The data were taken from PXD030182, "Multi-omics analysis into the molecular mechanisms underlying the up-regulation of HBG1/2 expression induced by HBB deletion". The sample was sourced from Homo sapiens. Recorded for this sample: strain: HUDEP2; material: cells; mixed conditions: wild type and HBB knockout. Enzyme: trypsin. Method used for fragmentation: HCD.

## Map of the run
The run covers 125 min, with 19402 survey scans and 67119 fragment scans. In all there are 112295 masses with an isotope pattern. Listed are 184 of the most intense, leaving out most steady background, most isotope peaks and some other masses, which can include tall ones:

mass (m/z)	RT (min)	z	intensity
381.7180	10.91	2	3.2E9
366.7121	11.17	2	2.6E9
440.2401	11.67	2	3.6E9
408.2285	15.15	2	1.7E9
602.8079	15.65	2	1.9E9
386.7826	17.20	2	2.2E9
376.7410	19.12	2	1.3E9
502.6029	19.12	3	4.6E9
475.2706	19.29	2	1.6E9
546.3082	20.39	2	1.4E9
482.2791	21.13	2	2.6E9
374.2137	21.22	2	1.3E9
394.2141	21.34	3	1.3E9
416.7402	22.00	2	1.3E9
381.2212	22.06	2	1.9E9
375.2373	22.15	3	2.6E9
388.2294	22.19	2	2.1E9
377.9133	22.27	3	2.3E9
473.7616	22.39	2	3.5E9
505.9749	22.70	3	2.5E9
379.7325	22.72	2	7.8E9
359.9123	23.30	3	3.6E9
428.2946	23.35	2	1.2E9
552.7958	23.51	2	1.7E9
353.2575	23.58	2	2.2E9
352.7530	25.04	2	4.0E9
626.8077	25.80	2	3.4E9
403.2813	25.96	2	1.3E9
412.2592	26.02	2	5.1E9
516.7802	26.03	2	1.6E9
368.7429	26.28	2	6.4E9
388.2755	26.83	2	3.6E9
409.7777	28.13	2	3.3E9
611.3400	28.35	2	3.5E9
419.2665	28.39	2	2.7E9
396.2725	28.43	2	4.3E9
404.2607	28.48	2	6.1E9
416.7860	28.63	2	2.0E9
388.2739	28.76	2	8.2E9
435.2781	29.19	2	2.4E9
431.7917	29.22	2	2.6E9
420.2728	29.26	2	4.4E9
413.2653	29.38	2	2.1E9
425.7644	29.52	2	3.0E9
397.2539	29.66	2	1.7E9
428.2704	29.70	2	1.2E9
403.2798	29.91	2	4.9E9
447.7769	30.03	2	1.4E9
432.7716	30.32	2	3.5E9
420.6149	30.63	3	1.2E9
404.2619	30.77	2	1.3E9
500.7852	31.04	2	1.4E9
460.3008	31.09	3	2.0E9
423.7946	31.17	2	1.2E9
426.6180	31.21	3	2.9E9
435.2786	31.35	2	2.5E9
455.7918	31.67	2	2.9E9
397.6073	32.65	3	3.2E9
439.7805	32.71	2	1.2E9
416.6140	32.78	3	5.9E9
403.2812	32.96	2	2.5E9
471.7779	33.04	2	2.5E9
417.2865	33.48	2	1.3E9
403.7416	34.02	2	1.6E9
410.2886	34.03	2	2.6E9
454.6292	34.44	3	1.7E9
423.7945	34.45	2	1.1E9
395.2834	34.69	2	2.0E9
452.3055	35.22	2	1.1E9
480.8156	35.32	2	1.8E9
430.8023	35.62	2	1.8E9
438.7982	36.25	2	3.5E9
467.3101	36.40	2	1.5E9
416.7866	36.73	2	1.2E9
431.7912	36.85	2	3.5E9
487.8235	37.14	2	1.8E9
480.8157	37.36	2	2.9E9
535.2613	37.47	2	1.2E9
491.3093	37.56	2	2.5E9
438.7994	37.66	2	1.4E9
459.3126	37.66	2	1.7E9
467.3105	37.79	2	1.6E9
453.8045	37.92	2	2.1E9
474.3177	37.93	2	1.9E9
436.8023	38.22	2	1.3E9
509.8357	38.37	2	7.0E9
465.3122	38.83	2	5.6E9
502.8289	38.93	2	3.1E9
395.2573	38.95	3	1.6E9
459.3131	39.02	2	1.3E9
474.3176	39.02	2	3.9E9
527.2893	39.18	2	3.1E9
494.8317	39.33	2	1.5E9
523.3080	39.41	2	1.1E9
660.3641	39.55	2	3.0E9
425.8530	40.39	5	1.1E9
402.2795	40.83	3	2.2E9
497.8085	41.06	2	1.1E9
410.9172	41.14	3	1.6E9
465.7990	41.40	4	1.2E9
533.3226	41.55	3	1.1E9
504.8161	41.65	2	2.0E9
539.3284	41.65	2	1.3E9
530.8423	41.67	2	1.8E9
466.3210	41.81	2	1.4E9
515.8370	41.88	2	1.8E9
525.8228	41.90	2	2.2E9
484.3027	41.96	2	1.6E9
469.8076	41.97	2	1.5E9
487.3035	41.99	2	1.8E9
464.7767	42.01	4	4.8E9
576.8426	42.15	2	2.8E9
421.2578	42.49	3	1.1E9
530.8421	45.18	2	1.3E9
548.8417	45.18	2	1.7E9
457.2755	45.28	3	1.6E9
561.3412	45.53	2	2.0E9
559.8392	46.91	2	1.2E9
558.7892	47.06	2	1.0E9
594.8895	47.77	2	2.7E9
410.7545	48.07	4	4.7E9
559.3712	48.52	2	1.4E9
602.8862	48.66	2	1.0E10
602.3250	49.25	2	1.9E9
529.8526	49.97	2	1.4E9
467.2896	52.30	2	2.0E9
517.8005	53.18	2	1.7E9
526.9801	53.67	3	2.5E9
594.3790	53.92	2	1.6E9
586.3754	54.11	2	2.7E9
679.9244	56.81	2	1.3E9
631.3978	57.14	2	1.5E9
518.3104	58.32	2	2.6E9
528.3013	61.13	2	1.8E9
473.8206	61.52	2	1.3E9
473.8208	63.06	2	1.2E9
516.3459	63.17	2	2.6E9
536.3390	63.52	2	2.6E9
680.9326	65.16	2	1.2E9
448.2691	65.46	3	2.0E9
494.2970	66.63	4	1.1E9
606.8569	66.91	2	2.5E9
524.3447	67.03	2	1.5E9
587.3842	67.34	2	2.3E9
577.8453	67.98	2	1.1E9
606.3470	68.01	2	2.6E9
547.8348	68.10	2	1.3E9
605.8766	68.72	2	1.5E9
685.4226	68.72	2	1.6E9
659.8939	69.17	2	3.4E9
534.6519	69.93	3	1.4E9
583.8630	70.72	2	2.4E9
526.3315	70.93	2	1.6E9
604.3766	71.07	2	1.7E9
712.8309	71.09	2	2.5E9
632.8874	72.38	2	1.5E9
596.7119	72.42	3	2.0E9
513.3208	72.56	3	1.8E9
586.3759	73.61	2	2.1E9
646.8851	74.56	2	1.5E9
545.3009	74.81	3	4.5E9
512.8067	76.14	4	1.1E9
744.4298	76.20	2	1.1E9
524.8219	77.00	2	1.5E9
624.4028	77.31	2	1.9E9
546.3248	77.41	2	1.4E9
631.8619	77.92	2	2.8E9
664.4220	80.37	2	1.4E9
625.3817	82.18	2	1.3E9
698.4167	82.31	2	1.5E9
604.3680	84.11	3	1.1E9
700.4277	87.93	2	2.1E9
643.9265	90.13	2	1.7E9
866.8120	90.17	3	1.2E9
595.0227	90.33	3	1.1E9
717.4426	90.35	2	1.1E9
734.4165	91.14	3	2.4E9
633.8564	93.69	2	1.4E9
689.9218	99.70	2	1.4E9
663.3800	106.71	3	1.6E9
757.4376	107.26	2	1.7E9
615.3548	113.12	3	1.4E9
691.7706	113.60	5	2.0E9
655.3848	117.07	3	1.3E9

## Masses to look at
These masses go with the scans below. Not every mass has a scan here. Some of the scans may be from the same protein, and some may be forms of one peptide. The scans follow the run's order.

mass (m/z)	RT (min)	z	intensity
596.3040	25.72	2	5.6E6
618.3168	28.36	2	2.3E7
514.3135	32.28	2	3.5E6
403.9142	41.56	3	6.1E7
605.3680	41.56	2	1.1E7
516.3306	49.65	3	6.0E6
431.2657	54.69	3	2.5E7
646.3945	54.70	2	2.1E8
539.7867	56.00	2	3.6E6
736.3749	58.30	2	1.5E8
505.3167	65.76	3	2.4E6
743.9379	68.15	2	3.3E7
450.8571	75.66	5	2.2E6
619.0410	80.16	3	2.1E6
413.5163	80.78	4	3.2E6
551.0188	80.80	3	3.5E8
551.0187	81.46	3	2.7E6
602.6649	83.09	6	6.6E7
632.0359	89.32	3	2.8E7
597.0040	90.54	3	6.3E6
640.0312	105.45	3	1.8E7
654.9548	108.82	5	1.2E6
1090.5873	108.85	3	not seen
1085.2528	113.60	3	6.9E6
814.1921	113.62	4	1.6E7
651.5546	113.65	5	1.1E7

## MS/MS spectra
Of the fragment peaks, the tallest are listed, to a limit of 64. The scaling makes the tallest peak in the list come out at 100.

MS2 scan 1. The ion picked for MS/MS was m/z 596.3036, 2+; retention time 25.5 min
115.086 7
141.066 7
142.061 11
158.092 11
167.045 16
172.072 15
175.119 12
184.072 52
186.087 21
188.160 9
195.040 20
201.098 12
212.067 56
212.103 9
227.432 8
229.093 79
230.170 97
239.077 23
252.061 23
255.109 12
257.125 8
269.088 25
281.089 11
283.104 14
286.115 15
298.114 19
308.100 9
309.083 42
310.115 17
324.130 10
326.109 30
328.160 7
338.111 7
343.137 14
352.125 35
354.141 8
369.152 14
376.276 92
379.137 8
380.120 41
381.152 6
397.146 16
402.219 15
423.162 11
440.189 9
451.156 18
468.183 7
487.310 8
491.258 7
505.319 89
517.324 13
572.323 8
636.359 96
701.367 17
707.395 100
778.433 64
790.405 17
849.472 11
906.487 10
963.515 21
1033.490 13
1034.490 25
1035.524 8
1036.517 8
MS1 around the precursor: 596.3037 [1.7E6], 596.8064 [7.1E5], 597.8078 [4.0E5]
Suggested sequence: NNGGAAAMEK[+229.1629]
Match probability: 0.99
Protein: Phosphoserine aminotransferase (PSAT1, Q9Y617)
Peak assignments:
mz,ion
376.276,y1
505.319,y2
636.359,y3
707.395,y4
778.433,y5
849.472,y6
906.487,y7
963.515,y8
229.093,b2
286.115,b3
343.137,b4
487.310,y2-H2O
212.067,b2-NH3
269.088,b3-NH3
326.109,b4-NH3
397.146,b5-NH3
468.183,b6-NH3
201.098,a2
172.072,NG internal
186.087,GGA internal
257.125,GGAA internal
230.170,cleaved tag

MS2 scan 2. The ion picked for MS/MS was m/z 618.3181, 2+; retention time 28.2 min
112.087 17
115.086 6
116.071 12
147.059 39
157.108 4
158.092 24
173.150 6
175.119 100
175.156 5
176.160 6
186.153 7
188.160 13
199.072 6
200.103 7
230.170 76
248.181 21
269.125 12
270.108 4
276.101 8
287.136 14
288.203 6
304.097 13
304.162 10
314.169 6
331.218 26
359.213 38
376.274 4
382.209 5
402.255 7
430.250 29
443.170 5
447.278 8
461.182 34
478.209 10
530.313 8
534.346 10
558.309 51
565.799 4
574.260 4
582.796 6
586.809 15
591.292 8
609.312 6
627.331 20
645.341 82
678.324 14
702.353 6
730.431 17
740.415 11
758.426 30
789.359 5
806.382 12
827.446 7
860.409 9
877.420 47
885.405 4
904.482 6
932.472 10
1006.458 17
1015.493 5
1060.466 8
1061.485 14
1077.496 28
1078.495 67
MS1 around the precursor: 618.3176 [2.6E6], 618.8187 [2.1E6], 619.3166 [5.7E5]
Suggested sequence: [+229.1629]-EAQSIC[+71.0371]ER
Match probability: 0.90
Protein: AP-2 complex subunit beta (AP2B1, P63010) (or a close relative)
Peak assignments:
mz,ion
175.119,y1
304.162,y2
478.209,y3
591.292,y4
678.324,y5
806.382,y6
877.420,y7
359.213,b1
430.250,b2
558.309,b3
645.341,b4
758.426,b5
932.472,b6
157.108,y1-H2O
158.092,y1-NH3
287.136,y2-NH3
461.182,y3-NH3
574.260,y4-NH3
789.359,y6-NH3
627.331,b4-H2O
740.415,b5-H2O
331.218,a1
402.255,a2
530.313,a3
730.431,a5
904.482,a6
609.312,prec-H2O++
200.103,AQ internal
276.101,C[+71.0371]E-CO internal
304.097,C[+71.0371]E internal
112.087,immonium R-NH3
230.170,cleaved tag

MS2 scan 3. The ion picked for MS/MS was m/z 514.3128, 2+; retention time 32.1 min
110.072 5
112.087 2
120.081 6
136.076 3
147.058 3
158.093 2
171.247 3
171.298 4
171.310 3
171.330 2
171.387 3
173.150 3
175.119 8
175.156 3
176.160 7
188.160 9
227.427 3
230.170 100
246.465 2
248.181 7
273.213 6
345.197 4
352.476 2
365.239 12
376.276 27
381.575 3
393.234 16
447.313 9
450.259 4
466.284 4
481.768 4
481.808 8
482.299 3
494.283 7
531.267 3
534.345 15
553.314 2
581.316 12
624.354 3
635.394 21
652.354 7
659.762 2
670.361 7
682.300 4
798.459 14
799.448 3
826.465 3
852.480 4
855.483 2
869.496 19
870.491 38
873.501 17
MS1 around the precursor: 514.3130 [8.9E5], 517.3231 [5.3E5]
Suggested sequence: no reliable match

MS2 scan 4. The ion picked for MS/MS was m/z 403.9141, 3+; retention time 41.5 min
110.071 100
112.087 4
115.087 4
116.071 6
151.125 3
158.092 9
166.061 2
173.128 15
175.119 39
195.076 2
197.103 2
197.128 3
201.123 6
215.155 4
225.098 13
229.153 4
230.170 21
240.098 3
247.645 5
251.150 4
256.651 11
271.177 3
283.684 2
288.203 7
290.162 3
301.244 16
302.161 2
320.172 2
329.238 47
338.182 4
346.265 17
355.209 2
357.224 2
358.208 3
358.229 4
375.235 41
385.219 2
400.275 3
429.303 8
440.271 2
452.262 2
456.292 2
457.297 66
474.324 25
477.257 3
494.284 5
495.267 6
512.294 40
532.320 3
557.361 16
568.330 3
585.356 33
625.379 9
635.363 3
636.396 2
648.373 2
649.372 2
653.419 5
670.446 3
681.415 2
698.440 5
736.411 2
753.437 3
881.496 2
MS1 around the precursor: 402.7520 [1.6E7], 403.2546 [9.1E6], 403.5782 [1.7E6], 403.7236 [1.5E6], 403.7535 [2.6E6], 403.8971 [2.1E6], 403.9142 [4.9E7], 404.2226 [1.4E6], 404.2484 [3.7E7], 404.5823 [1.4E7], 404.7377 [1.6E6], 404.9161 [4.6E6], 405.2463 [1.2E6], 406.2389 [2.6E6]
Suggested sequence: [+229.1629]-VQQLHSLR
Match probability: 0.99
Protein: Pleckstrin-2 (PLEK2, Q9NYT0)
Peak assignments:
mz,ion
175.119,y1
288.203,y2
375.235,y3
512.294,y4
256.651,y4++
625.379,y5
753.437,y6
881.496,y7
329.238,b1
457.297,b2
585.356,b3
698.440,b4
158.092,y1-NH3
271.177,y2-NH3
357.224,y3-H2O
358.208,y3-NH3
494.284,y4-H2O
495.267,y4-NH3
247.645,y4-H2O++
736.411,y6-NH3
440.271,b2-NH3
568.330,b3-NH3
681.415,b4-NH3
301.244,a1
429.303,a2
557.361,a3
670.446,a4
173.128,SL-CO internal
197.103,HS-CO internal
201.123,SL internal
225.098,HS internal
251.150,LH internal
320.172,LHS-H2O internal
338.182,LHS internal
110.071,immonium H
112.087,immonium R-NH3
230.170,cleaved tag

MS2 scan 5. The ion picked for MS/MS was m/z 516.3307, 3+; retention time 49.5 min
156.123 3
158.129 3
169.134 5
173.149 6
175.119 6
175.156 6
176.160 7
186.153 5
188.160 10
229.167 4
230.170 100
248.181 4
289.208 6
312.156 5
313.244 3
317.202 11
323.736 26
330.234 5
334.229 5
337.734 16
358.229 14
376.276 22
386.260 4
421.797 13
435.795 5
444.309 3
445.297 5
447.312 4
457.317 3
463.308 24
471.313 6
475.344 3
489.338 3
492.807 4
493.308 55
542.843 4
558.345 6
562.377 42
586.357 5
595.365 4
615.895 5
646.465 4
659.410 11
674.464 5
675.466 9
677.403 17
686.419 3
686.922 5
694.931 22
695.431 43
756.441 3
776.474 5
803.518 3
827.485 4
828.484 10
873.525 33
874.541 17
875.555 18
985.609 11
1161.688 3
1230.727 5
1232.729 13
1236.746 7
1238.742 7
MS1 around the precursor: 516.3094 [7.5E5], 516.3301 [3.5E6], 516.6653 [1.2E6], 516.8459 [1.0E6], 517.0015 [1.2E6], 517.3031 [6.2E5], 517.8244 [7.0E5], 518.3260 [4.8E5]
Suggested sequence: [+229.1629]-SK[+229.1629]PVDVSK[+229.1629]
Match probability: 0.99
Protein: Phosphoserine aminotransferase (PSAT1, Q9Y617)
Peak assignments:
mz,ion
376.276,y1
463.308,y2
562.377,y3
677.403,y4
776.474,y5
873.525,y6
615.895,y7++
317.202,b1
674.464,b2
337.734,b2++
386.260,b3++
435.795,b4++
985.609,b5
493.308,b5++
542.843,b6++
586.357,b7++
445.297,y2-H2O
289.208,a1
646.465,a2
312.156,PVD internal
230.170,cleaved tag

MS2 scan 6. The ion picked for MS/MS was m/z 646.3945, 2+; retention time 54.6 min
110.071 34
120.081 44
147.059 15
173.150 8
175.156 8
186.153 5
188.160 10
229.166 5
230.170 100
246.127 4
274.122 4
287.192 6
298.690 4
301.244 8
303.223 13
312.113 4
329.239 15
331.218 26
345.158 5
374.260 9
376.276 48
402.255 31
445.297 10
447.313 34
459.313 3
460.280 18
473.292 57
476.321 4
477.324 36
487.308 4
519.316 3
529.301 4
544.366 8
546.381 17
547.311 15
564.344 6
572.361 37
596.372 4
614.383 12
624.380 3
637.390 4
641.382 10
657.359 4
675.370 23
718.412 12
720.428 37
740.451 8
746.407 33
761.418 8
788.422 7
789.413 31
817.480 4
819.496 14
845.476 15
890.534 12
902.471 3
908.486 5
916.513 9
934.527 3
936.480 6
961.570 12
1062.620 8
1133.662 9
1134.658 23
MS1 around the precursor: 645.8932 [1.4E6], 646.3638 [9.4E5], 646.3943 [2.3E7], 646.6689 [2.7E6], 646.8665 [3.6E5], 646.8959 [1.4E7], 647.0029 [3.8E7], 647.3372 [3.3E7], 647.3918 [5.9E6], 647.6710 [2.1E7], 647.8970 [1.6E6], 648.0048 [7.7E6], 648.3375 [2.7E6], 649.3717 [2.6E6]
Suggested sequence: [+229.1629]-TAAVC[+71.0371]VAK[+229.1629]
Match probability: 0.90
Protein: AP-2 complex subunit beta (AP2B1, P63010) (or a close relative)
Peak assignments:
mz,ion
376.276,y1
447.313,y2
546.381,y3
720.428,y4
819.496,y5
890.534,y6
961.570,y7
331.218,b1
402.255,b2
473.292,b3
572.361,b4
746.407,b5
845.476,b6
916.513,b7
303.223,a1
374.260,a2
445.297,a3
544.366,a4
718.412,a5
817.480,a6
637.390,prec-H2O++
246.127,VC[+71.0371]-CO internal
274.122,VC[+71.0371] internal
345.158,AVC[+71.0371] internal
230.170,cleaved tag

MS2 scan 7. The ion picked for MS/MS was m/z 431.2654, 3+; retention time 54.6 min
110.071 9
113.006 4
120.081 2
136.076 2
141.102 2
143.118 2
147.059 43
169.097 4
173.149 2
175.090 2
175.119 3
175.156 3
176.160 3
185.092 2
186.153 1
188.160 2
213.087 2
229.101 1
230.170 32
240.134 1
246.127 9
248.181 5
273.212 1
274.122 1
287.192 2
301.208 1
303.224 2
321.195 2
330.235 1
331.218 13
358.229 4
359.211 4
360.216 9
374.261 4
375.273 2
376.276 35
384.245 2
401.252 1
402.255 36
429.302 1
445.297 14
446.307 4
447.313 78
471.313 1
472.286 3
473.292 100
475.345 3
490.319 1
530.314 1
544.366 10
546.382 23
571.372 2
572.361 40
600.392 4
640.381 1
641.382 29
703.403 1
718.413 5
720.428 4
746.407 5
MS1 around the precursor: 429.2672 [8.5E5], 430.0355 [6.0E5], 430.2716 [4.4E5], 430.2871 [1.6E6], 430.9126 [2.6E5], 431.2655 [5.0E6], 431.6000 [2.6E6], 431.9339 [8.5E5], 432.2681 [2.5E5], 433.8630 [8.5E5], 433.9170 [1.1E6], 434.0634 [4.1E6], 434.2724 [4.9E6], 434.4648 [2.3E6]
Same neutral mass as scan 6, in a different charge state and at about the same time. The peaks in common include that scan's b2, b3, b4, b5, y1, y2, y3 and y4.
Suggested sequence: [+229.1629]-TAAVC[+71.0371]VAK[+229.1629]
Match probability: 0.90
Protein: AP-2 complex subunit beta (AP2B1, P63010) (or a close relative)
Peak assignments:
mz,ion
376.276,y1
447.313,y2
546.382,y3
720.428,y4
321.195,y7+++
331.218,b1
402.255,b2
473.292,b3
572.361,b4
746.407,b5
429.302,y2-H2O
703.403,y4-NH3
384.245,b2-H2O
303.224,a1
374.261,a2
445.297,a3
544.366,a4
718.413,a5
246.127,VC[+71.0371]-CO internal
274.122,VC[+71.0371] internal
230.170,cleaved tag

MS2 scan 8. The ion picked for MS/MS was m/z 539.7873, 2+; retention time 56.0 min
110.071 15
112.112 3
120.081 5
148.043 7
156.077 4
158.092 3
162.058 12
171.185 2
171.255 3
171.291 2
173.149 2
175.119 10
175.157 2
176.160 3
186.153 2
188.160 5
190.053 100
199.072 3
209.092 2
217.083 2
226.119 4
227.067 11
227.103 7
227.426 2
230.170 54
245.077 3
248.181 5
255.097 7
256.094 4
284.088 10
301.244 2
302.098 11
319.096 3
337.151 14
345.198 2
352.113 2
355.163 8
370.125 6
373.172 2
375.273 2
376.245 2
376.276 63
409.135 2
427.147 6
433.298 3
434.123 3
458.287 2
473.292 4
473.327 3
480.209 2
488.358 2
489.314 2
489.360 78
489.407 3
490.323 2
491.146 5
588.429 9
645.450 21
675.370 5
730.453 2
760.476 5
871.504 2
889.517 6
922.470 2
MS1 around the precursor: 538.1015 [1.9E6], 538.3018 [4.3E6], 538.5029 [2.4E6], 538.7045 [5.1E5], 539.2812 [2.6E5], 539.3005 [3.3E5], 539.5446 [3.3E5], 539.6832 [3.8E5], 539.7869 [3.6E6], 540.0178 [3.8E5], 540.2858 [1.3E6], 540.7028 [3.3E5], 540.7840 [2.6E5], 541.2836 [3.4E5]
Suggested sequence: [+42.0106]-M[+15.9949]EDGVLK[+229.1629]
Match probability: 0.99
Protein: Pleckstrin-2 (PLEK2, Q9NYT0)
Peak assignments:
mz,ion
376.276,y1
489.360,y2
588.429,y3
645.450,y4
760.476,y5
889.517,y6
190.053,b1
319.096,b2
434.123,b3
491.146,b4
871.504,y6-H2O
255.097,b2-CH4SO
370.125,b3-CH4SO
427.147,b4-CH4SO
162.058,a1
217.083,ED-CO internal
227.067,ED-H2O internal
245.077,ED internal
284.088,EDG-H2O internal
302.098,EDG internal
230.170,cleaved tag

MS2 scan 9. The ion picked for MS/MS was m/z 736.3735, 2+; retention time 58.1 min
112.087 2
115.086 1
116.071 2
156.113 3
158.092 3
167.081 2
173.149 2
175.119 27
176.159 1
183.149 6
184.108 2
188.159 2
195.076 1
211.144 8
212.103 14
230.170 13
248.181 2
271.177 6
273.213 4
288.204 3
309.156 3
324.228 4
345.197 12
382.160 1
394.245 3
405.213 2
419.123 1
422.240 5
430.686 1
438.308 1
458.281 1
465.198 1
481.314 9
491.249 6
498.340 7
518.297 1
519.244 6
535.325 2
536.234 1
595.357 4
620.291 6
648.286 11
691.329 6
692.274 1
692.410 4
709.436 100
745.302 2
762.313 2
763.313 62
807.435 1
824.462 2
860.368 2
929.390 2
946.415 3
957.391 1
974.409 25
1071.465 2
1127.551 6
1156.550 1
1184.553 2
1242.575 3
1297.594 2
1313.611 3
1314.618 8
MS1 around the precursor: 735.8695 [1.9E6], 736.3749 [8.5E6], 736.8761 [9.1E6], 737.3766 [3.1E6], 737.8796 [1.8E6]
Suggested sequence: [+229.1629]-DC[+71.0371]EDPNPLIR
Match probability: 0.90
Protein: AP-2 complex subunit beta (AP2B1, P63010) (or a close relative)
Peak assignments:
mz,ion
175.119,y1
288.204,y2
498.340,y4
709.436,y6
824.462,y7
1127.551,y9
345.197,b1
519.244,b2
648.286,b3
763.313,b4
860.368,b5
974.409,b6
1071.465,b7
1184.553,b8
158.092,y1-NH3
271.177,y2-NH3
481.314,y4-NH3
595.357,y5-NH3
692.410,y6-NH3
807.435,y7-NH3
745.302,b4-H2O
957.391,b6-NH3
491.249,a2
620.291,a3
946.415,a6
1156.550,a8
183.149,PL-CO internal
184.108,PN-CO internal
211.144,PL internal
212.103,PN internal
309.156,PNP internal
324.228,PLI internal
419.123,C[+71.0371]ED internal
422.240,PNPL internal
535.325,PNPLI internal
112.087,immonium R-NH3
230.170,cleaved tag

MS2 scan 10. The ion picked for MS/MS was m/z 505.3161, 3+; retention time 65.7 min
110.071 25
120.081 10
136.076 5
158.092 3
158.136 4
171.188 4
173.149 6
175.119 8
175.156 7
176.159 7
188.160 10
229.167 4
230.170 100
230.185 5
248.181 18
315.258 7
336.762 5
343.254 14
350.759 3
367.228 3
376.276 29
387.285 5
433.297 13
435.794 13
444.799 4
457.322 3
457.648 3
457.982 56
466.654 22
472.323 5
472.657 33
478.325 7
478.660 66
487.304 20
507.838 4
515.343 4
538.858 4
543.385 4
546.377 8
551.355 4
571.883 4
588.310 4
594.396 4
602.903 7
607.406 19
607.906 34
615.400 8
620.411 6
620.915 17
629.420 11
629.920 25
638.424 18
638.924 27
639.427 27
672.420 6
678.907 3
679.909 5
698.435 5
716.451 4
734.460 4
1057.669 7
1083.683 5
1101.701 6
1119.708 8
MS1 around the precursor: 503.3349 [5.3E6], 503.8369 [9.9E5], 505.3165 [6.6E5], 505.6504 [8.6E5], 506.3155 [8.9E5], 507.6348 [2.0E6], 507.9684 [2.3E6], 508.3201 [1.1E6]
Suggested sequence: [+229.1629]-LK[+229.1629]SRASHTR
Match probability: 0.80
Protein: Putative uncharacterized protein ENSP00000383309 (A8MUU9), if the peptide is right
Peak assignments:
mz,ion
175.119,y1
343.254,b1
350.759,b2++
472.323,b4++
507.838,b5++
1101.701,b6
551.355,b6++
158.092,y1-NH3
1083.683,b6-H2O
315.258,a1
110.071,immonium H
230.170,cleaved tag

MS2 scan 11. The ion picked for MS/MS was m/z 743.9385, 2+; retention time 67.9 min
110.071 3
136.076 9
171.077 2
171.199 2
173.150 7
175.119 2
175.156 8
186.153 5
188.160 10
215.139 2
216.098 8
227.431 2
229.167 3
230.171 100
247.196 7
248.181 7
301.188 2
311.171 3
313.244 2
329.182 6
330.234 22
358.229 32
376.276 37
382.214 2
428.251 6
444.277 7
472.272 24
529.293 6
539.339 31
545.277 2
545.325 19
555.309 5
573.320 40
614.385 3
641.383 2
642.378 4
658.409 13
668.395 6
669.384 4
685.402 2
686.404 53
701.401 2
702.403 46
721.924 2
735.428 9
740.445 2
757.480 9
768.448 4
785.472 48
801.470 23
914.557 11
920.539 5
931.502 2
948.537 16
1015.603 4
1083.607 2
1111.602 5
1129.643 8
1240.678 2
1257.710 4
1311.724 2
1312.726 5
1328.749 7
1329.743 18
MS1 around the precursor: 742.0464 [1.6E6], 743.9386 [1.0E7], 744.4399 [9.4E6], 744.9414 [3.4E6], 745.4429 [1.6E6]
Suggested sequence: [+229.1629]-QNTLVYYK[+229.1629]
Match probability: 0.99
Protein: Pleckstrin-2 (PLEK2, Q9NYT0)
Peak assignments:
mz,ion
376.276,y1
539.339,y2
702.403,y3
801.470,y4
914.557,y5
1015.603,y6
1129.643,y7
358.229,b1
472.272,b2
573.320,b3
686.404,b4
785.472,b5
948.537,b6
1111.602,b7
555.309,b3-H2O
668.395,b4-H2O
669.384,b4-NH3
768.448,b5-NH3
931.502,b6-NH3
330.234,a1
444.277,a2
545.325,a3
658.409,a4
757.480,a5
920.539,a6
1083.607,a7
735.428,prec-NH3++
215.139,TL internal
216.098,NT internal
311.171,NTL-H2O internal
329.182,NTL internal
428.251,NTLV internal
136.076,immonium Y
230.171,cleaved tag

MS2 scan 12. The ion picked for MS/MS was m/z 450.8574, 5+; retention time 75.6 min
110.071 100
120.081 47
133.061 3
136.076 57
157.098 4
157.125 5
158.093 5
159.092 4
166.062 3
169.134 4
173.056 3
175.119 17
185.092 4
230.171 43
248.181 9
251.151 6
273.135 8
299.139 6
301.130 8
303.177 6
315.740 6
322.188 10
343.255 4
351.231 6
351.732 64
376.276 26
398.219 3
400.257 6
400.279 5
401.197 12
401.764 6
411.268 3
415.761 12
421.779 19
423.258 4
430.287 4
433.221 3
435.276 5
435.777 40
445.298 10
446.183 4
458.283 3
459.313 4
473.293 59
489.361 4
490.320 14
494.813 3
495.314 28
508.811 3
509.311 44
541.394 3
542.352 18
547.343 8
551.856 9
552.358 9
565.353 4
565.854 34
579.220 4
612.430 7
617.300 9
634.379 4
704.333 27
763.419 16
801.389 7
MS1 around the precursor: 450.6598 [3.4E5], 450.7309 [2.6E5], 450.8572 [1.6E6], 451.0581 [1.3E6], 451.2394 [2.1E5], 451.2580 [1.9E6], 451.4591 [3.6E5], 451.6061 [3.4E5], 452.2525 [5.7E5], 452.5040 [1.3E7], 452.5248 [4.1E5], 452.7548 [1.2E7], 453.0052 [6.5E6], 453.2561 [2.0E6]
Suggested sequence: [+229.1629]-K[+229.1629]DPAFLHYYDPS[-18.0106]K[+229.1629]
Match probability: 0.90
Protein: Pleckstrin-2 (PLEK2, Q9NYT0)
Peak assignments:
mz,ion
376.276,y1
445.298,y2
542.352,y3
351.732,b2++
400.257,b3++
435.777,b4++
509.311,b5++
565.854,b6++
634.379,b7++
423.258,b7+++
251.151,LH internal
273.135,HY-CO internal
301.130,HY internal
398.219,FLH internal
579.220,HYYD internal
110.071,immonium H
120.081,immonium F
136.076,immonium Y
230.171,cleaved tag

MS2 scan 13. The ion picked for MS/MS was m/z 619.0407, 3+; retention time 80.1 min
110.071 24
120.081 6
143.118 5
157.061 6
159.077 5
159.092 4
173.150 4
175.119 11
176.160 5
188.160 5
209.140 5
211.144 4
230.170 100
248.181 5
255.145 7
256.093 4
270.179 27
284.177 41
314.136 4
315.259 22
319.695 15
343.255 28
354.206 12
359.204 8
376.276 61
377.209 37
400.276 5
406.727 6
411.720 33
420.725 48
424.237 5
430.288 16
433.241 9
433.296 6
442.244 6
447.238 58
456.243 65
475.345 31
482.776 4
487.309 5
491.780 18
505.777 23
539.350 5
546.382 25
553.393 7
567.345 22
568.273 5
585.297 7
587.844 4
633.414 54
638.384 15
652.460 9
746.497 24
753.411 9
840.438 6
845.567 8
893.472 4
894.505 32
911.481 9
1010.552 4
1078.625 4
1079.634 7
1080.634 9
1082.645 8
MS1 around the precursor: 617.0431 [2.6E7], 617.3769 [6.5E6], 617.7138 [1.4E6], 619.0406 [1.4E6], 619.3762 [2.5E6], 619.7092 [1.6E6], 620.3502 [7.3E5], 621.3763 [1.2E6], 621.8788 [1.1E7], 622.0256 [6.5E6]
Suggested sequence: [+229.1629]-LSHAN[+0.9840]SAVVLSAVK[+229.1629]
Match probability: 0.99
Protein: AP-2 complex subunit beta (AP2B1, P63010) (or a close relative)
Peak assignments:
mz,ion
376.276,y1
475.345,y2
546.382,y3
633.414,y4
746.497,y5
845.567,y6
343.255,b1
430.288,b2
567.345,b3
284.177,b3++
638.384,b4
319.695,b4++
753.411,b5
377.209,b5++
840.438,b6
420.725,b6++
911.481,b7
456.243,b7++
1010.552,b8
505.777,b8++
411.720,b6-H2O++
893.472,b7-H2O
447.238,b7-H2O++
315.259,a1
539.350,a3
159.077,SA internal
270.179,AVV internal
110.071,immonium H
230.170,cleaved tag

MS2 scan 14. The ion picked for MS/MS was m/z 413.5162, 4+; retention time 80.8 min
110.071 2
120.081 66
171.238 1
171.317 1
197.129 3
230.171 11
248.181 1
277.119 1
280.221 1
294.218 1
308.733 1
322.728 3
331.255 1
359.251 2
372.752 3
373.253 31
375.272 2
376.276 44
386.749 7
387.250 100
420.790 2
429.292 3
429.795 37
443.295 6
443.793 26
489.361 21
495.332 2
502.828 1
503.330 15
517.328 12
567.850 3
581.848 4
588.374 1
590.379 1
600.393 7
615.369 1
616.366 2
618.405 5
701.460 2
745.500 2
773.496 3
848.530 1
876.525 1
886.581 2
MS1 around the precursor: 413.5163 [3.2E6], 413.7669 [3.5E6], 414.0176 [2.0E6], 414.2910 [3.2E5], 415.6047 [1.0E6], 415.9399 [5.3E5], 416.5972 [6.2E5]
Suggested sequence: [+229.1629]-K[+229.1629]GEIFELK[+229.1629]
Match probability: 0.99
Protein: AP-2 complex subunit beta (AP2B1, P63010) (or a close relative)
Peak assignments:
mz,ion
376.276,y1
489.361,y2
618.405,y3
294.218,b1++
322.728,b2++
773.496,b3
387.250,b3++
886.581,b4
443.793,b4++
517.328,b5++
581.848,b6++
359.251,y1-NH3
600.393,y3-H2O
745.500,a3
277.119,FE internal
120.081,immonium F
230.171,cleaved tag

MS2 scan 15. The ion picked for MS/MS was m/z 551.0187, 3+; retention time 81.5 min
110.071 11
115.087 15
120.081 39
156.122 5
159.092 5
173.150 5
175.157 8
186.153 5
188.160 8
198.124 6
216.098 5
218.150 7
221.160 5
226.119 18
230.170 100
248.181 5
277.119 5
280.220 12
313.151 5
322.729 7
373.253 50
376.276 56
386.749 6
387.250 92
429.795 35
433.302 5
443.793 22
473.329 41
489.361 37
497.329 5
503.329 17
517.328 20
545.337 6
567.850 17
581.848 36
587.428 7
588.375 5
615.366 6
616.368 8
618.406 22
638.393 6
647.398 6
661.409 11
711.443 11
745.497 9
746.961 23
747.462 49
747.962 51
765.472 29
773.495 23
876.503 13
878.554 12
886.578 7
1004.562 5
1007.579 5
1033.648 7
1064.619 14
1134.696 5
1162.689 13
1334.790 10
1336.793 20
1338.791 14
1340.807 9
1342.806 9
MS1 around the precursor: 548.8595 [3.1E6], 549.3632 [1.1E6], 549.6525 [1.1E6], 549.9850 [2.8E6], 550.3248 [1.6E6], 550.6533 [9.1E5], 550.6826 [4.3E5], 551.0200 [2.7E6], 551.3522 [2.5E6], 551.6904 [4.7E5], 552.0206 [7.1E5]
The same neutral mass as scan 14, in a different charge state. The peaks in common include that scan's b3++, b4, b4++, b5++, b6++, y1, y2 and y3.
Suggested sequence: [+229.1629]-K[+229.1629]GEIFELK[+229.1629]
Match probability: 0.99
Protein: AP-2 complex subunit beta (AP2B1, P63010) (or a close relative)
Peak assignments:
mz,ion
376.276,y1
489.361,y2
618.406,y3
765.472,y4
878.554,y5
1064.619,y7
587.428,b1
322.729,b2++
773.495,b3
387.250,b3++
886.578,b4
443.793,b4++
1033.648,b5
517.328,b5++
1162.689,b6
581.848,b6++
638.393,b7++
747.462,y4-H2O
745.497,a3
1134.696,a6
277.119,FE internal
120.081,immonium F
230.170,cleaved tag

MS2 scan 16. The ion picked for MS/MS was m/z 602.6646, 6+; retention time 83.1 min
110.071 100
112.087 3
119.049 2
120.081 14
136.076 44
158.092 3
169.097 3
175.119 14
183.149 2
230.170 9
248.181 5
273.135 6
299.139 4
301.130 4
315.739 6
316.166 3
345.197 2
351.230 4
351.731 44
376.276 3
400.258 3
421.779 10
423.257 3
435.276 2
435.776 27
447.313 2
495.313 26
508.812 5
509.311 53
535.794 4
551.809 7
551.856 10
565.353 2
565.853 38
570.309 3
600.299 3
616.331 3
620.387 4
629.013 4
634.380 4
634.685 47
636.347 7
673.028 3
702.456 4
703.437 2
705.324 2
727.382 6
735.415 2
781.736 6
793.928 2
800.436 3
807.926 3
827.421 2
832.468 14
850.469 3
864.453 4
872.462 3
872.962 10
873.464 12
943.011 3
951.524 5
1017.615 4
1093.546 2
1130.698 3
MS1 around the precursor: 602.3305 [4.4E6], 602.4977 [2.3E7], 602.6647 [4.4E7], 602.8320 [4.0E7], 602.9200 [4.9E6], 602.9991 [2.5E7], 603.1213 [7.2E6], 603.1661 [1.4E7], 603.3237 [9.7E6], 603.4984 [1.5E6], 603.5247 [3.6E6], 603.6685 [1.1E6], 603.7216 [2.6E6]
Suggested sequence: [+229.1629]-K[+229.1629]DPAFLHYYDPSK[+229.1629]EENRPVGGFSLR isolated at M+1
Match probability: 0.99
Protein: Pleckstrin-2 (PLEK2, Q9NYT0)
Peak assignments:
mz,ion
175.119,y1
636.347,y6
735.415,y7
832.468,y8
551.809,y10++
616.331,y11++
951.524,y15++
634.685,y15+++
673.028,y16+++
727.382,y17+++
781.736,y18+++
827.421,y19+++
702.456,b2
351.731,b2++
400.258,b3++
435.776,b4++
1017.615,b5
509.311,b5++
1130.698,b6
565.853,b6++
634.380,b7++
423.257,b7+++
570.309,b10+++
158.092,y1-NH3
850.469,y13-H2O++
943.011,y15-NH3++
169.097,PA internal
273.135,HY-CO internal
301.130,HY internal
316.166,PAF internal
800.436,PSK[+229.1629]EE internal
110.071,immonium H
112.087,immonium R-NH3
120.081,immonium F
136.076,immonium Y
230.170,cleaved tag

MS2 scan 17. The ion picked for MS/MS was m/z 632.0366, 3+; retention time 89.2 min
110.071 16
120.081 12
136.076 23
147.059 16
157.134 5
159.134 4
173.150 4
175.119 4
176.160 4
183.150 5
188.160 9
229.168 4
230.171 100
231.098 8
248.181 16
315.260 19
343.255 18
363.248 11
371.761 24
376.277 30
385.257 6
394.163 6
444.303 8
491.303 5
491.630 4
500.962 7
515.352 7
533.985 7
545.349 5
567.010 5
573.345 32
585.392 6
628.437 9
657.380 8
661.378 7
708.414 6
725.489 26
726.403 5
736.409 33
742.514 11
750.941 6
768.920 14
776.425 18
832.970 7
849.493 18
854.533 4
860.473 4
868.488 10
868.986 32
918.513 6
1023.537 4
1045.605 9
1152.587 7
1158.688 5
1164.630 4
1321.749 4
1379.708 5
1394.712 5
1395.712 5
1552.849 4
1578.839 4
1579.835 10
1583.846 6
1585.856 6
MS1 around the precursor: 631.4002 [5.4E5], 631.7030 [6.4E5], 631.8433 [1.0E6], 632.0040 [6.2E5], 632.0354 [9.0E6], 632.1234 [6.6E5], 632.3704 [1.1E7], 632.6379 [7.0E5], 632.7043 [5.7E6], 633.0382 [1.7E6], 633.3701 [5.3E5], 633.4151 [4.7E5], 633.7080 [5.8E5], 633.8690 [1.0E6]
Suggested sequence: [+229.1629]-ITEYLC[+71.0371]EPLRK[+229.1629]
Match probability: 0.90
Protein: AP-2 complex subunit beta (AP2B1, P63010) (or a close relative)
Peak assignments:
mz,ion
376.277,y1
742.514,y4
371.761,y4++
1045.605,y6
1158.688,y7
1321.749,y8
661.378,y8++
776.425,y10++
343.255,b1
444.303,b2
573.345,b3
736.409,b4
849.493,b5
1023.537,b6
1152.587,b7
515.352,y2-NH3
628.437,y3-NH3
725.489,y4-NH3
363.248,y4-NH3++
854.533,y5-NH3
315.260,a1
545.349,a3
708.414,a4
231.098,TE internal
394.163,TEY internal
136.076,immonium Y
230.171,cleaved tag

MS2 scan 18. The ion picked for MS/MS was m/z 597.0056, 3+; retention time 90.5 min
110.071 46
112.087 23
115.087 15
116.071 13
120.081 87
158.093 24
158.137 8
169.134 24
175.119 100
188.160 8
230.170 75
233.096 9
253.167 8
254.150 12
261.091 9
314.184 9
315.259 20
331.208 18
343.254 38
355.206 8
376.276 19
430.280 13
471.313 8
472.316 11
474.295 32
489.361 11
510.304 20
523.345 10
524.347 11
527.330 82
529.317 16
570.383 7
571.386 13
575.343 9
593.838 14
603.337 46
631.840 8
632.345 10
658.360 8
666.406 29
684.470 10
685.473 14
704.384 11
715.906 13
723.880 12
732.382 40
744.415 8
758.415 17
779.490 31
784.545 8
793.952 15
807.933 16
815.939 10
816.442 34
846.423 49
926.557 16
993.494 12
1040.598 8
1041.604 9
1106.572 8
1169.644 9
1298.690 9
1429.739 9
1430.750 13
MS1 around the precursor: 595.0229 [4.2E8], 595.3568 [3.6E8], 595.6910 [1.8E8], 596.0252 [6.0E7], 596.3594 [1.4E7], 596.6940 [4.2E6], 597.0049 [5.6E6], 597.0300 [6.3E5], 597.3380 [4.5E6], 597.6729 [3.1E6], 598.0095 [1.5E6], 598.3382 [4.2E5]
Suggested sequence: [+229.1629]-LMEENFLRPVGVR
Match probability: 0.99
Protein: Pleckstrin-2 (PLEK2, Q9NYT0)
Peak assignments:
mz,ion
175.119,y1
331.208,y3
430.280,y4
527.330,y5
529.317,y9++
593.838,y10++
658.360,y11++
723.880,y12++
343.254,b1
474.295,b2
603.337,b3
732.382,b4
846.423,b5
993.494,b6
1106.572,b7
631.840,b8++
758.415,b11++
158.093,y1-NH3
314.184,y3-NH3
510.304,y5-NH3
666.406,y6-NH3
779.490,y7-NH3
926.557,y8-NH3
1040.598,y9-NH3
1169.644,y10-NH3
1298.690,y11-NH3
315.259,a1
575.343,a3
704.384,a4
233.096,ME-CO internal
254.150,PVG internal
261.091,ME internal
112.087,immonium R-NH3
120.081,immonium F
230.170,cleaved tag
632.345,b8++ isotope
1041.604,y9-NH3 isotope

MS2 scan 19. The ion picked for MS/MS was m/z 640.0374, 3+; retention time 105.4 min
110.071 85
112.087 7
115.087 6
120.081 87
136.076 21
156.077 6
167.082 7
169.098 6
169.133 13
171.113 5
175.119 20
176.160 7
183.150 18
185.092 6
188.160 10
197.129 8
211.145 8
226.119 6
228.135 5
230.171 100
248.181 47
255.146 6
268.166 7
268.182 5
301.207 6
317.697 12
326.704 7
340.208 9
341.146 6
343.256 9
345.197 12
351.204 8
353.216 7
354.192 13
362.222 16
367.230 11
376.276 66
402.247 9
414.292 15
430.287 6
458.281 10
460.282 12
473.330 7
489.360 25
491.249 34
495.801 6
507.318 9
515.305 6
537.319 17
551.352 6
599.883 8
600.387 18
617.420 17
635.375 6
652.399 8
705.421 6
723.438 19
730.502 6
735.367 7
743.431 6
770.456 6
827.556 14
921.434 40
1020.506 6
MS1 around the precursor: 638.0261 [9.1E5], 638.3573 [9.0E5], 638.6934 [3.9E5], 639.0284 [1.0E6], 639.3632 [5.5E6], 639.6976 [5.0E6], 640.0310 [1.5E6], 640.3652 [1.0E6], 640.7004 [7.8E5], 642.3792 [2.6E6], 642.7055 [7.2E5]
Suggested sequence: [+229.1629]-SC[+71.0371]PFADVAPLQLK[+229.1629]
Match probability: 0.90
Protein: Apoptosis regulatory protein Siva (SIVA1, O15304)
Peak assignments:
mz,ion
376.276,y1
489.360,y2
617.420,y3
730.502,y4
827.556,y5
491.249,b2
735.367,b4
921.434,b6
1020.506,b7
600.387,y3-NH3
705.421,y11-H2O++
268.166,VAP internal
120.081,immonium F
230.171,cleaved tag

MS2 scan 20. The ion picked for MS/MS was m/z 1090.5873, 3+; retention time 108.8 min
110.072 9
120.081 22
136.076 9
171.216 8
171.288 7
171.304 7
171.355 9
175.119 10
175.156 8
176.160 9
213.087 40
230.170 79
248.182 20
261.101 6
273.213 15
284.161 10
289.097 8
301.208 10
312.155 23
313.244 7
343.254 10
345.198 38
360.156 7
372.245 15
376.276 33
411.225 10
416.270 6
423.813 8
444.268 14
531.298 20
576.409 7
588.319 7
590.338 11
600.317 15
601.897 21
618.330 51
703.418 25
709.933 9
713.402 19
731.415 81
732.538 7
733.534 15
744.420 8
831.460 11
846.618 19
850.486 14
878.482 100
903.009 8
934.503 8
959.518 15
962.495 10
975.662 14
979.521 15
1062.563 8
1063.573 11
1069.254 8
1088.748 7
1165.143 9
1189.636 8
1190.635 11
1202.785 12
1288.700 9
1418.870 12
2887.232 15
Suggested sequence: [+229.1629]-DVSSLFPDVVNC[+71.0371]M[+15.9949]QTDNLELK[+229.1629]K[+229.1629]
Match probability: 0.90
Protein: AP-2 complex subunit beta (AP2B1, P63010)
Peak assignments:
mz,ion
376.276,y1
733.534,y2
846.618,y3
423.813,y3++
975.662,y4
1088.748,y5
1202.785,y6
601.897,y6++
1418.870,y8
709.933,y8++
934.503,y11++
345.198,b1
444.268,b2
531.298,b3
618.330,b4
731.415,b5
878.482,b6
1189.636,b9
1288.700,b10
600.317,b4-H2O
713.402,b5-H2O
416.270,a2
590.338,a4
703.418,a5
850.486,a6
1069.254,prec-CH4SO+++
213.087,PD internal
261.101,NC[+71.0371]-CO internal
289.097,NC[+71.0371] internal
312.155,PDV internal
360.156,FPD internal
411.225,PDVV internal
120.081,immonium F
230.170,cleaved tag
1190.635,b9 isotope

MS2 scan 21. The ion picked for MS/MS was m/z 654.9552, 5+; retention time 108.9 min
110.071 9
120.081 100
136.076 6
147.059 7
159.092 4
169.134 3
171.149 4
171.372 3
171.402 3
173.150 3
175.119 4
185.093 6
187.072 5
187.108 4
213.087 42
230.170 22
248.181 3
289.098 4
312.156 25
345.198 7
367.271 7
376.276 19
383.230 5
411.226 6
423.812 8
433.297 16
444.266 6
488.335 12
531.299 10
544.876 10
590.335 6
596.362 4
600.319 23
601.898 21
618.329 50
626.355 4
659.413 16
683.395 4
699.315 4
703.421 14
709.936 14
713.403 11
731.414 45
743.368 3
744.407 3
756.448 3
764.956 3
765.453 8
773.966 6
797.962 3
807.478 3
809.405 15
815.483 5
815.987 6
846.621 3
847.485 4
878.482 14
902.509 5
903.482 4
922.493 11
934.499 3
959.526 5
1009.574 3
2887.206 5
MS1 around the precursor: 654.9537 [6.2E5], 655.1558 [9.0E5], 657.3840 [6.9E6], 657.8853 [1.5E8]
Suggested sequence: [+229.1629]-DVSSLFPDVVNC[+71.0371]M[+15.9949]QTDNLELK[+229.1629]K[+229.1629] isolated at M+1
Match probability: 0.90
Protein: AP-2 complex subunit beta (AP2B1, P63010)
Peak assignments:
mz,ion
376.276,y1
367.271,y2++
846.621,y3
423.812,y3++
488.335,y4++
544.876,y5++
601.898,y6++
659.413,y7++
709.936,y8++
773.966,y9++
847.485,y10++
934.499,y11++
345.198,b1
444.266,b2
531.299,b3
618.329,b4
731.414,b5
878.482,b6
764.956,y9-H2O++
765.453,y9-NH3++
815.483,y10-CH4SO++
902.509,y11-CH4SO++
600.319,b4-H2O
713.403,b5-H2O
590.335,a4
703.421,a5
185.093,PD-CO internal
187.108,VS internal
213.087,PD internal
289.098,NC[+71.0371] internal
312.156,PDV internal
411.226,PDVV internal
699.315,PDVVNC[+71.0371] internal
120.081,immonium F
230.170,cleaved tag
815.987,y10-CH4SO++ isotope

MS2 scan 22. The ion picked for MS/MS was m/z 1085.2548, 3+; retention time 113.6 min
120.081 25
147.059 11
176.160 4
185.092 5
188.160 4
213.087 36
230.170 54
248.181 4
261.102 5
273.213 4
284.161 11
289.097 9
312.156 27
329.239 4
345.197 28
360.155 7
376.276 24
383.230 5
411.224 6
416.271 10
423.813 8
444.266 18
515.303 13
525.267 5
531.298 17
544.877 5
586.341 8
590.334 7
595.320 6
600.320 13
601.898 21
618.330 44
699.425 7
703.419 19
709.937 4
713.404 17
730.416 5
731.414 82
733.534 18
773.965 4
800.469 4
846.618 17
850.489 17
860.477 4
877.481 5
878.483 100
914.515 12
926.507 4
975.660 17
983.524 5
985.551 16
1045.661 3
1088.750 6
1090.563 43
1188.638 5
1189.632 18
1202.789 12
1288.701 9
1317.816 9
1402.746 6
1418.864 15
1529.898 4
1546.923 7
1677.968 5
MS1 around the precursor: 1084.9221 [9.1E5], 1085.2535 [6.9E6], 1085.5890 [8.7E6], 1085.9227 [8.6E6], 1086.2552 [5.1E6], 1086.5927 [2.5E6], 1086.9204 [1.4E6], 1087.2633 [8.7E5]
Relative to scan 20, the neutral mass is about 16.00 Da lighter. Recurring here: that scan's y3, y3++, y4, y5, y6, y6++, y8 and y8++. Shifted by that mass, divided by the ion's charge: that scan's y11++ to 926.507.
Suggested sequence: [+229.1629]-DVSSLFPDVVNC[+71.0371]MQTDNLELK[+229.1629]K[+229.1629]
Match probability: 0.90
Protein: AP-2 complex subunit beta (AP2B1, P63010)
Peak assignments:
mz,ion
376.276,y1
733.534,y2
846.618,y3
423.813,y3++
975.660,y4
1088.750,y5
544.877,y5++
1202.789,y6
601.898,y6++
1317.816,y7
1418.864,y8
709.937,y8++
1546.923,y9
773.965,y9++
1677.968,y10
926.507,y11++
983.524,y12++
1188.638,y16++
345.197,b1
444.266,b2
531.298,b3
618.330,b4
731.414,b5
878.483,b6
1090.563,b8
1189.632,b9
1288.701,b10
1402.746,b11
1529.898,y9-NH3
600.320,b4-H2O
713.404,b5-H2O
860.477,b6-H2O
416.271,a2
590.334,a4
703.419,a5
850.489,a6
185.092,PD-CO internal
213.087,PD internal
261.102,NC[+71.0371]-CO internal
289.097,NC[+71.0371] internal
312.156,PDV internal
360.155,FPD internal
411.224,PDVV internal
525.267,PDVVN internal
120.081,immonium F
230.170,cleaved tag

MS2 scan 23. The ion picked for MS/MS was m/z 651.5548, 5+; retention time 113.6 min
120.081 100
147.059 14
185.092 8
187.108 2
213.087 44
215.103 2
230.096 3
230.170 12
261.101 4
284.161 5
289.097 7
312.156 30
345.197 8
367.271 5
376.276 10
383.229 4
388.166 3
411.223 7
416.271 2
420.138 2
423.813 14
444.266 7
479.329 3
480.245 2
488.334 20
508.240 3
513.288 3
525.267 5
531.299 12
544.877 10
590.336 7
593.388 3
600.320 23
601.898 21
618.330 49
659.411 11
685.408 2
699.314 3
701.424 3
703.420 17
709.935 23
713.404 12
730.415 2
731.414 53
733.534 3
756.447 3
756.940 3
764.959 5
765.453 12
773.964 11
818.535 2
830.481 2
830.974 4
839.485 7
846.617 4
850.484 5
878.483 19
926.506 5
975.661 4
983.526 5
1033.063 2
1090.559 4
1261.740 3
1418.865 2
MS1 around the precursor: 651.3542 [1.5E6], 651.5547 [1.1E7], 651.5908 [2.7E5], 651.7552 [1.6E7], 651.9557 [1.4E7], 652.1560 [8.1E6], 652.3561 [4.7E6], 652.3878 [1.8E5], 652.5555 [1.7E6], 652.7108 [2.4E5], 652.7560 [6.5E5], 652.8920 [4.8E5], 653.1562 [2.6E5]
Same neutral mass as scan 22, in a different charge state and at about the same time. Recurring here: scan 22's y4, y5++, y6++, y8, y8++, y9++, y11++ and y12++.
Suggested sequence: [+229.1629]-DVSSLFPDVVNC[+71.0371]MQTDNLELK[+229.1629]K[+229.1629]
Match probability: 0.90
Protein: AP-2 complex subunit beta (AP2B1, P63010)
Peak assignments:
mz,ion
376.276,y1
733.534,y2
367.271,y2++
846.617,y3
423.813,y3++
975.661,y4
488.334,y4++
544.877,y5++
601.898,y6++
659.411,y7++
1418.865,y8
709.935,y8++
773.964,y9++
839.485,y10++
926.506,y11++
983.526,y12++
1033.063,y13++
345.197,b1
444.266,b2
531.299,b3
618.330,b4
731.414,b5
878.483,b6
1090.559,b8
479.329,y4-H2O++
593.388,y6-NH3++
701.424,y8-NH3++
764.959,y9-H2O++
765.453,y9-NH3++
830.481,y10-H2O++
830.974,y10-NH3++
513.288,b3-H2O
600.320,b4-H2O
713.404,b5-H2O
416.271,a2
590.336,a4
703.420,a5
850.484,a6
185.092,PD-CO internal
187.108,VS internal
213.087,PD internal
215.103,DV internal
261.101,NC[+71.0371]-CO internal
289.097,NC[+71.0371] internal
312.156,PDV internal
388.166,VNC[+71.0371] internal
411.223,PDVV internal
420.138,NC[+71.0371]M internal
525.267,PDVVN internal
699.314,PDVVNC[+71.0371] internal
120.081,immonium F
230.170,cleaved tag

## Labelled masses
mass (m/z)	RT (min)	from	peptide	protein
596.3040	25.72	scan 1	NNGGAAAMEK[+229.1629]	PSAT1
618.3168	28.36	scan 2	[+229.1629]-EAQSIC[+71.0371]ER	AP2B1 (or a close relative)
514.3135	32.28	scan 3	unassigned	-
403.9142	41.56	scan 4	[+229.1629]-VQQLHSLR	PLEK2
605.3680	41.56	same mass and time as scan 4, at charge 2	[+229.1629]-VQQLHSLR	PLEK2
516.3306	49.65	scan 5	[+229.1629]-SK[+229.1629]PVDVSK[+229.1629]	PSAT1
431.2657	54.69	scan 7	[+229.1629]-TAAVC[+71.0371]VAK[+229.1629]	AP2B1 (or a close relative)
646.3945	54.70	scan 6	[+229.1629]-TAAVC[+71.0371]VAK[+229.1629]	AP2B1 (or a close relative)
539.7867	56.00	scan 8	[+42.0106]-M[+15.9949]EDGVLK[+229.1629]	PLEK2
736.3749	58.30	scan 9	[+229.1629]-DC[+71.0371]EDPNPLIR	AP2B1 (or a close relative)
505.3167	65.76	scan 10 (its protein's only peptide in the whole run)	[+229.1629]-LK[+229.1629]SRASHTR (uncertain)	Putative uncharacterized protein ENSP00000383309 (A8MUU9), if the peptide is right (rests on one peptide)
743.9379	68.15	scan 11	[+229.1629]-QNTLVYYK[+229.1629]	PLEK2
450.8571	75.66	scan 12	[+229.1629]-K[+229.1629]DPAFLHYYDPS[-18.0106]K[+229.1629]	PLEK2
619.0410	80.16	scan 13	[+229.1629]-LSHAN[+0.9840]SAVVLSAVK[+229.1629]	AP2B1 (or a close relative)
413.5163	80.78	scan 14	[+229.1629]-K[+229.1629]GEIFELK[+229.1629]	AP2B1 (or a close relative)
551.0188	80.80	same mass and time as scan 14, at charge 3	[+229.1629]-K[+229.1629]GEIFELK[+229.1629]	AP2B1 (or a close relative)
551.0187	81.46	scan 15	[+229.1629]-K[+229.1629]GEIFELK[+229.1629]	AP2B1 (or a close relative)
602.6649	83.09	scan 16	[+229.1629]-K[+229.1629]DPAFLHYYDPSK[+229.1629]EENRPVGGFSLR isolated at M+1	PLEK2
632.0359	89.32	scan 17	[+229.1629]-ITEYLC[+71.0371]EPLRK[+229.1629]	AP2B1 (or a close relative)
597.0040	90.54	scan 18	[+229.1629]-LMEENFLRPVGVR	PLEK2
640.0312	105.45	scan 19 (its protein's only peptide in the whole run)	[+229.1629]-SC[+71.0371]PFADVAPLQLK[+229.1629]	SIVA1 (rests on one peptide)
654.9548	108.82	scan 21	[+229.1629]-DVSSLFPDVVNC[+71.0371]M[+15.9949]QTDNLELK[+229.1629]K[+229.1629] isolated at M+1	AP2B1
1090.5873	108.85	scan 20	[+229.1629]-DVSSLFPDVVNC[+71.0371]M[+15.9949]QTDNLELK[+229.1629]K[+229.1629]	AP2B1
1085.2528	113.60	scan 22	[+229.1629]-DVSSLFPDVVNC[+71.0371]MQTDNLELK[+229.1629]K[+229.1629]	AP2B1
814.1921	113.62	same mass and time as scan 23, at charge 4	[+229.1629]-DVSSLFPDVVNC[+71.0371]MQTDNLELK[+229.1629]K[+229.1629]	AP2B1
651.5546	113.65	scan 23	[+229.1629]-DVSSLFPDVVNC[+71.0371]MQTDNLELK[+229.1629]K[+229.1629]	AP2B1

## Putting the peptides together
- Scans 1 and 5: 2 peptides of Phosphoserine aminotransferase (PSAT1, Q9Y617). These scans cover residues 183-190 and 260-269 of its 370 residues.
- Scans 2, 6, 7, 9, 13, 14, 15, 17, 20, 21, 22 and 23: 7 peptides of AP-2 complex subunit beta (AP2B1, P63010). These scans cover residues 12-19, 46-67, 94-103, 118-128, 140-147, 236-243 and 248-261 of its 937 residues. 6 of the peptides could also come from a close relative.
- Scans 4, 8, 11, 12, 16 and 18: 6 peptides of Pleckstrin-2 (PLEK2, Q9NYT0). These scans cover residues 1-7, 30-37, 111-118, 187-199 and 273-297 of its 353 residues.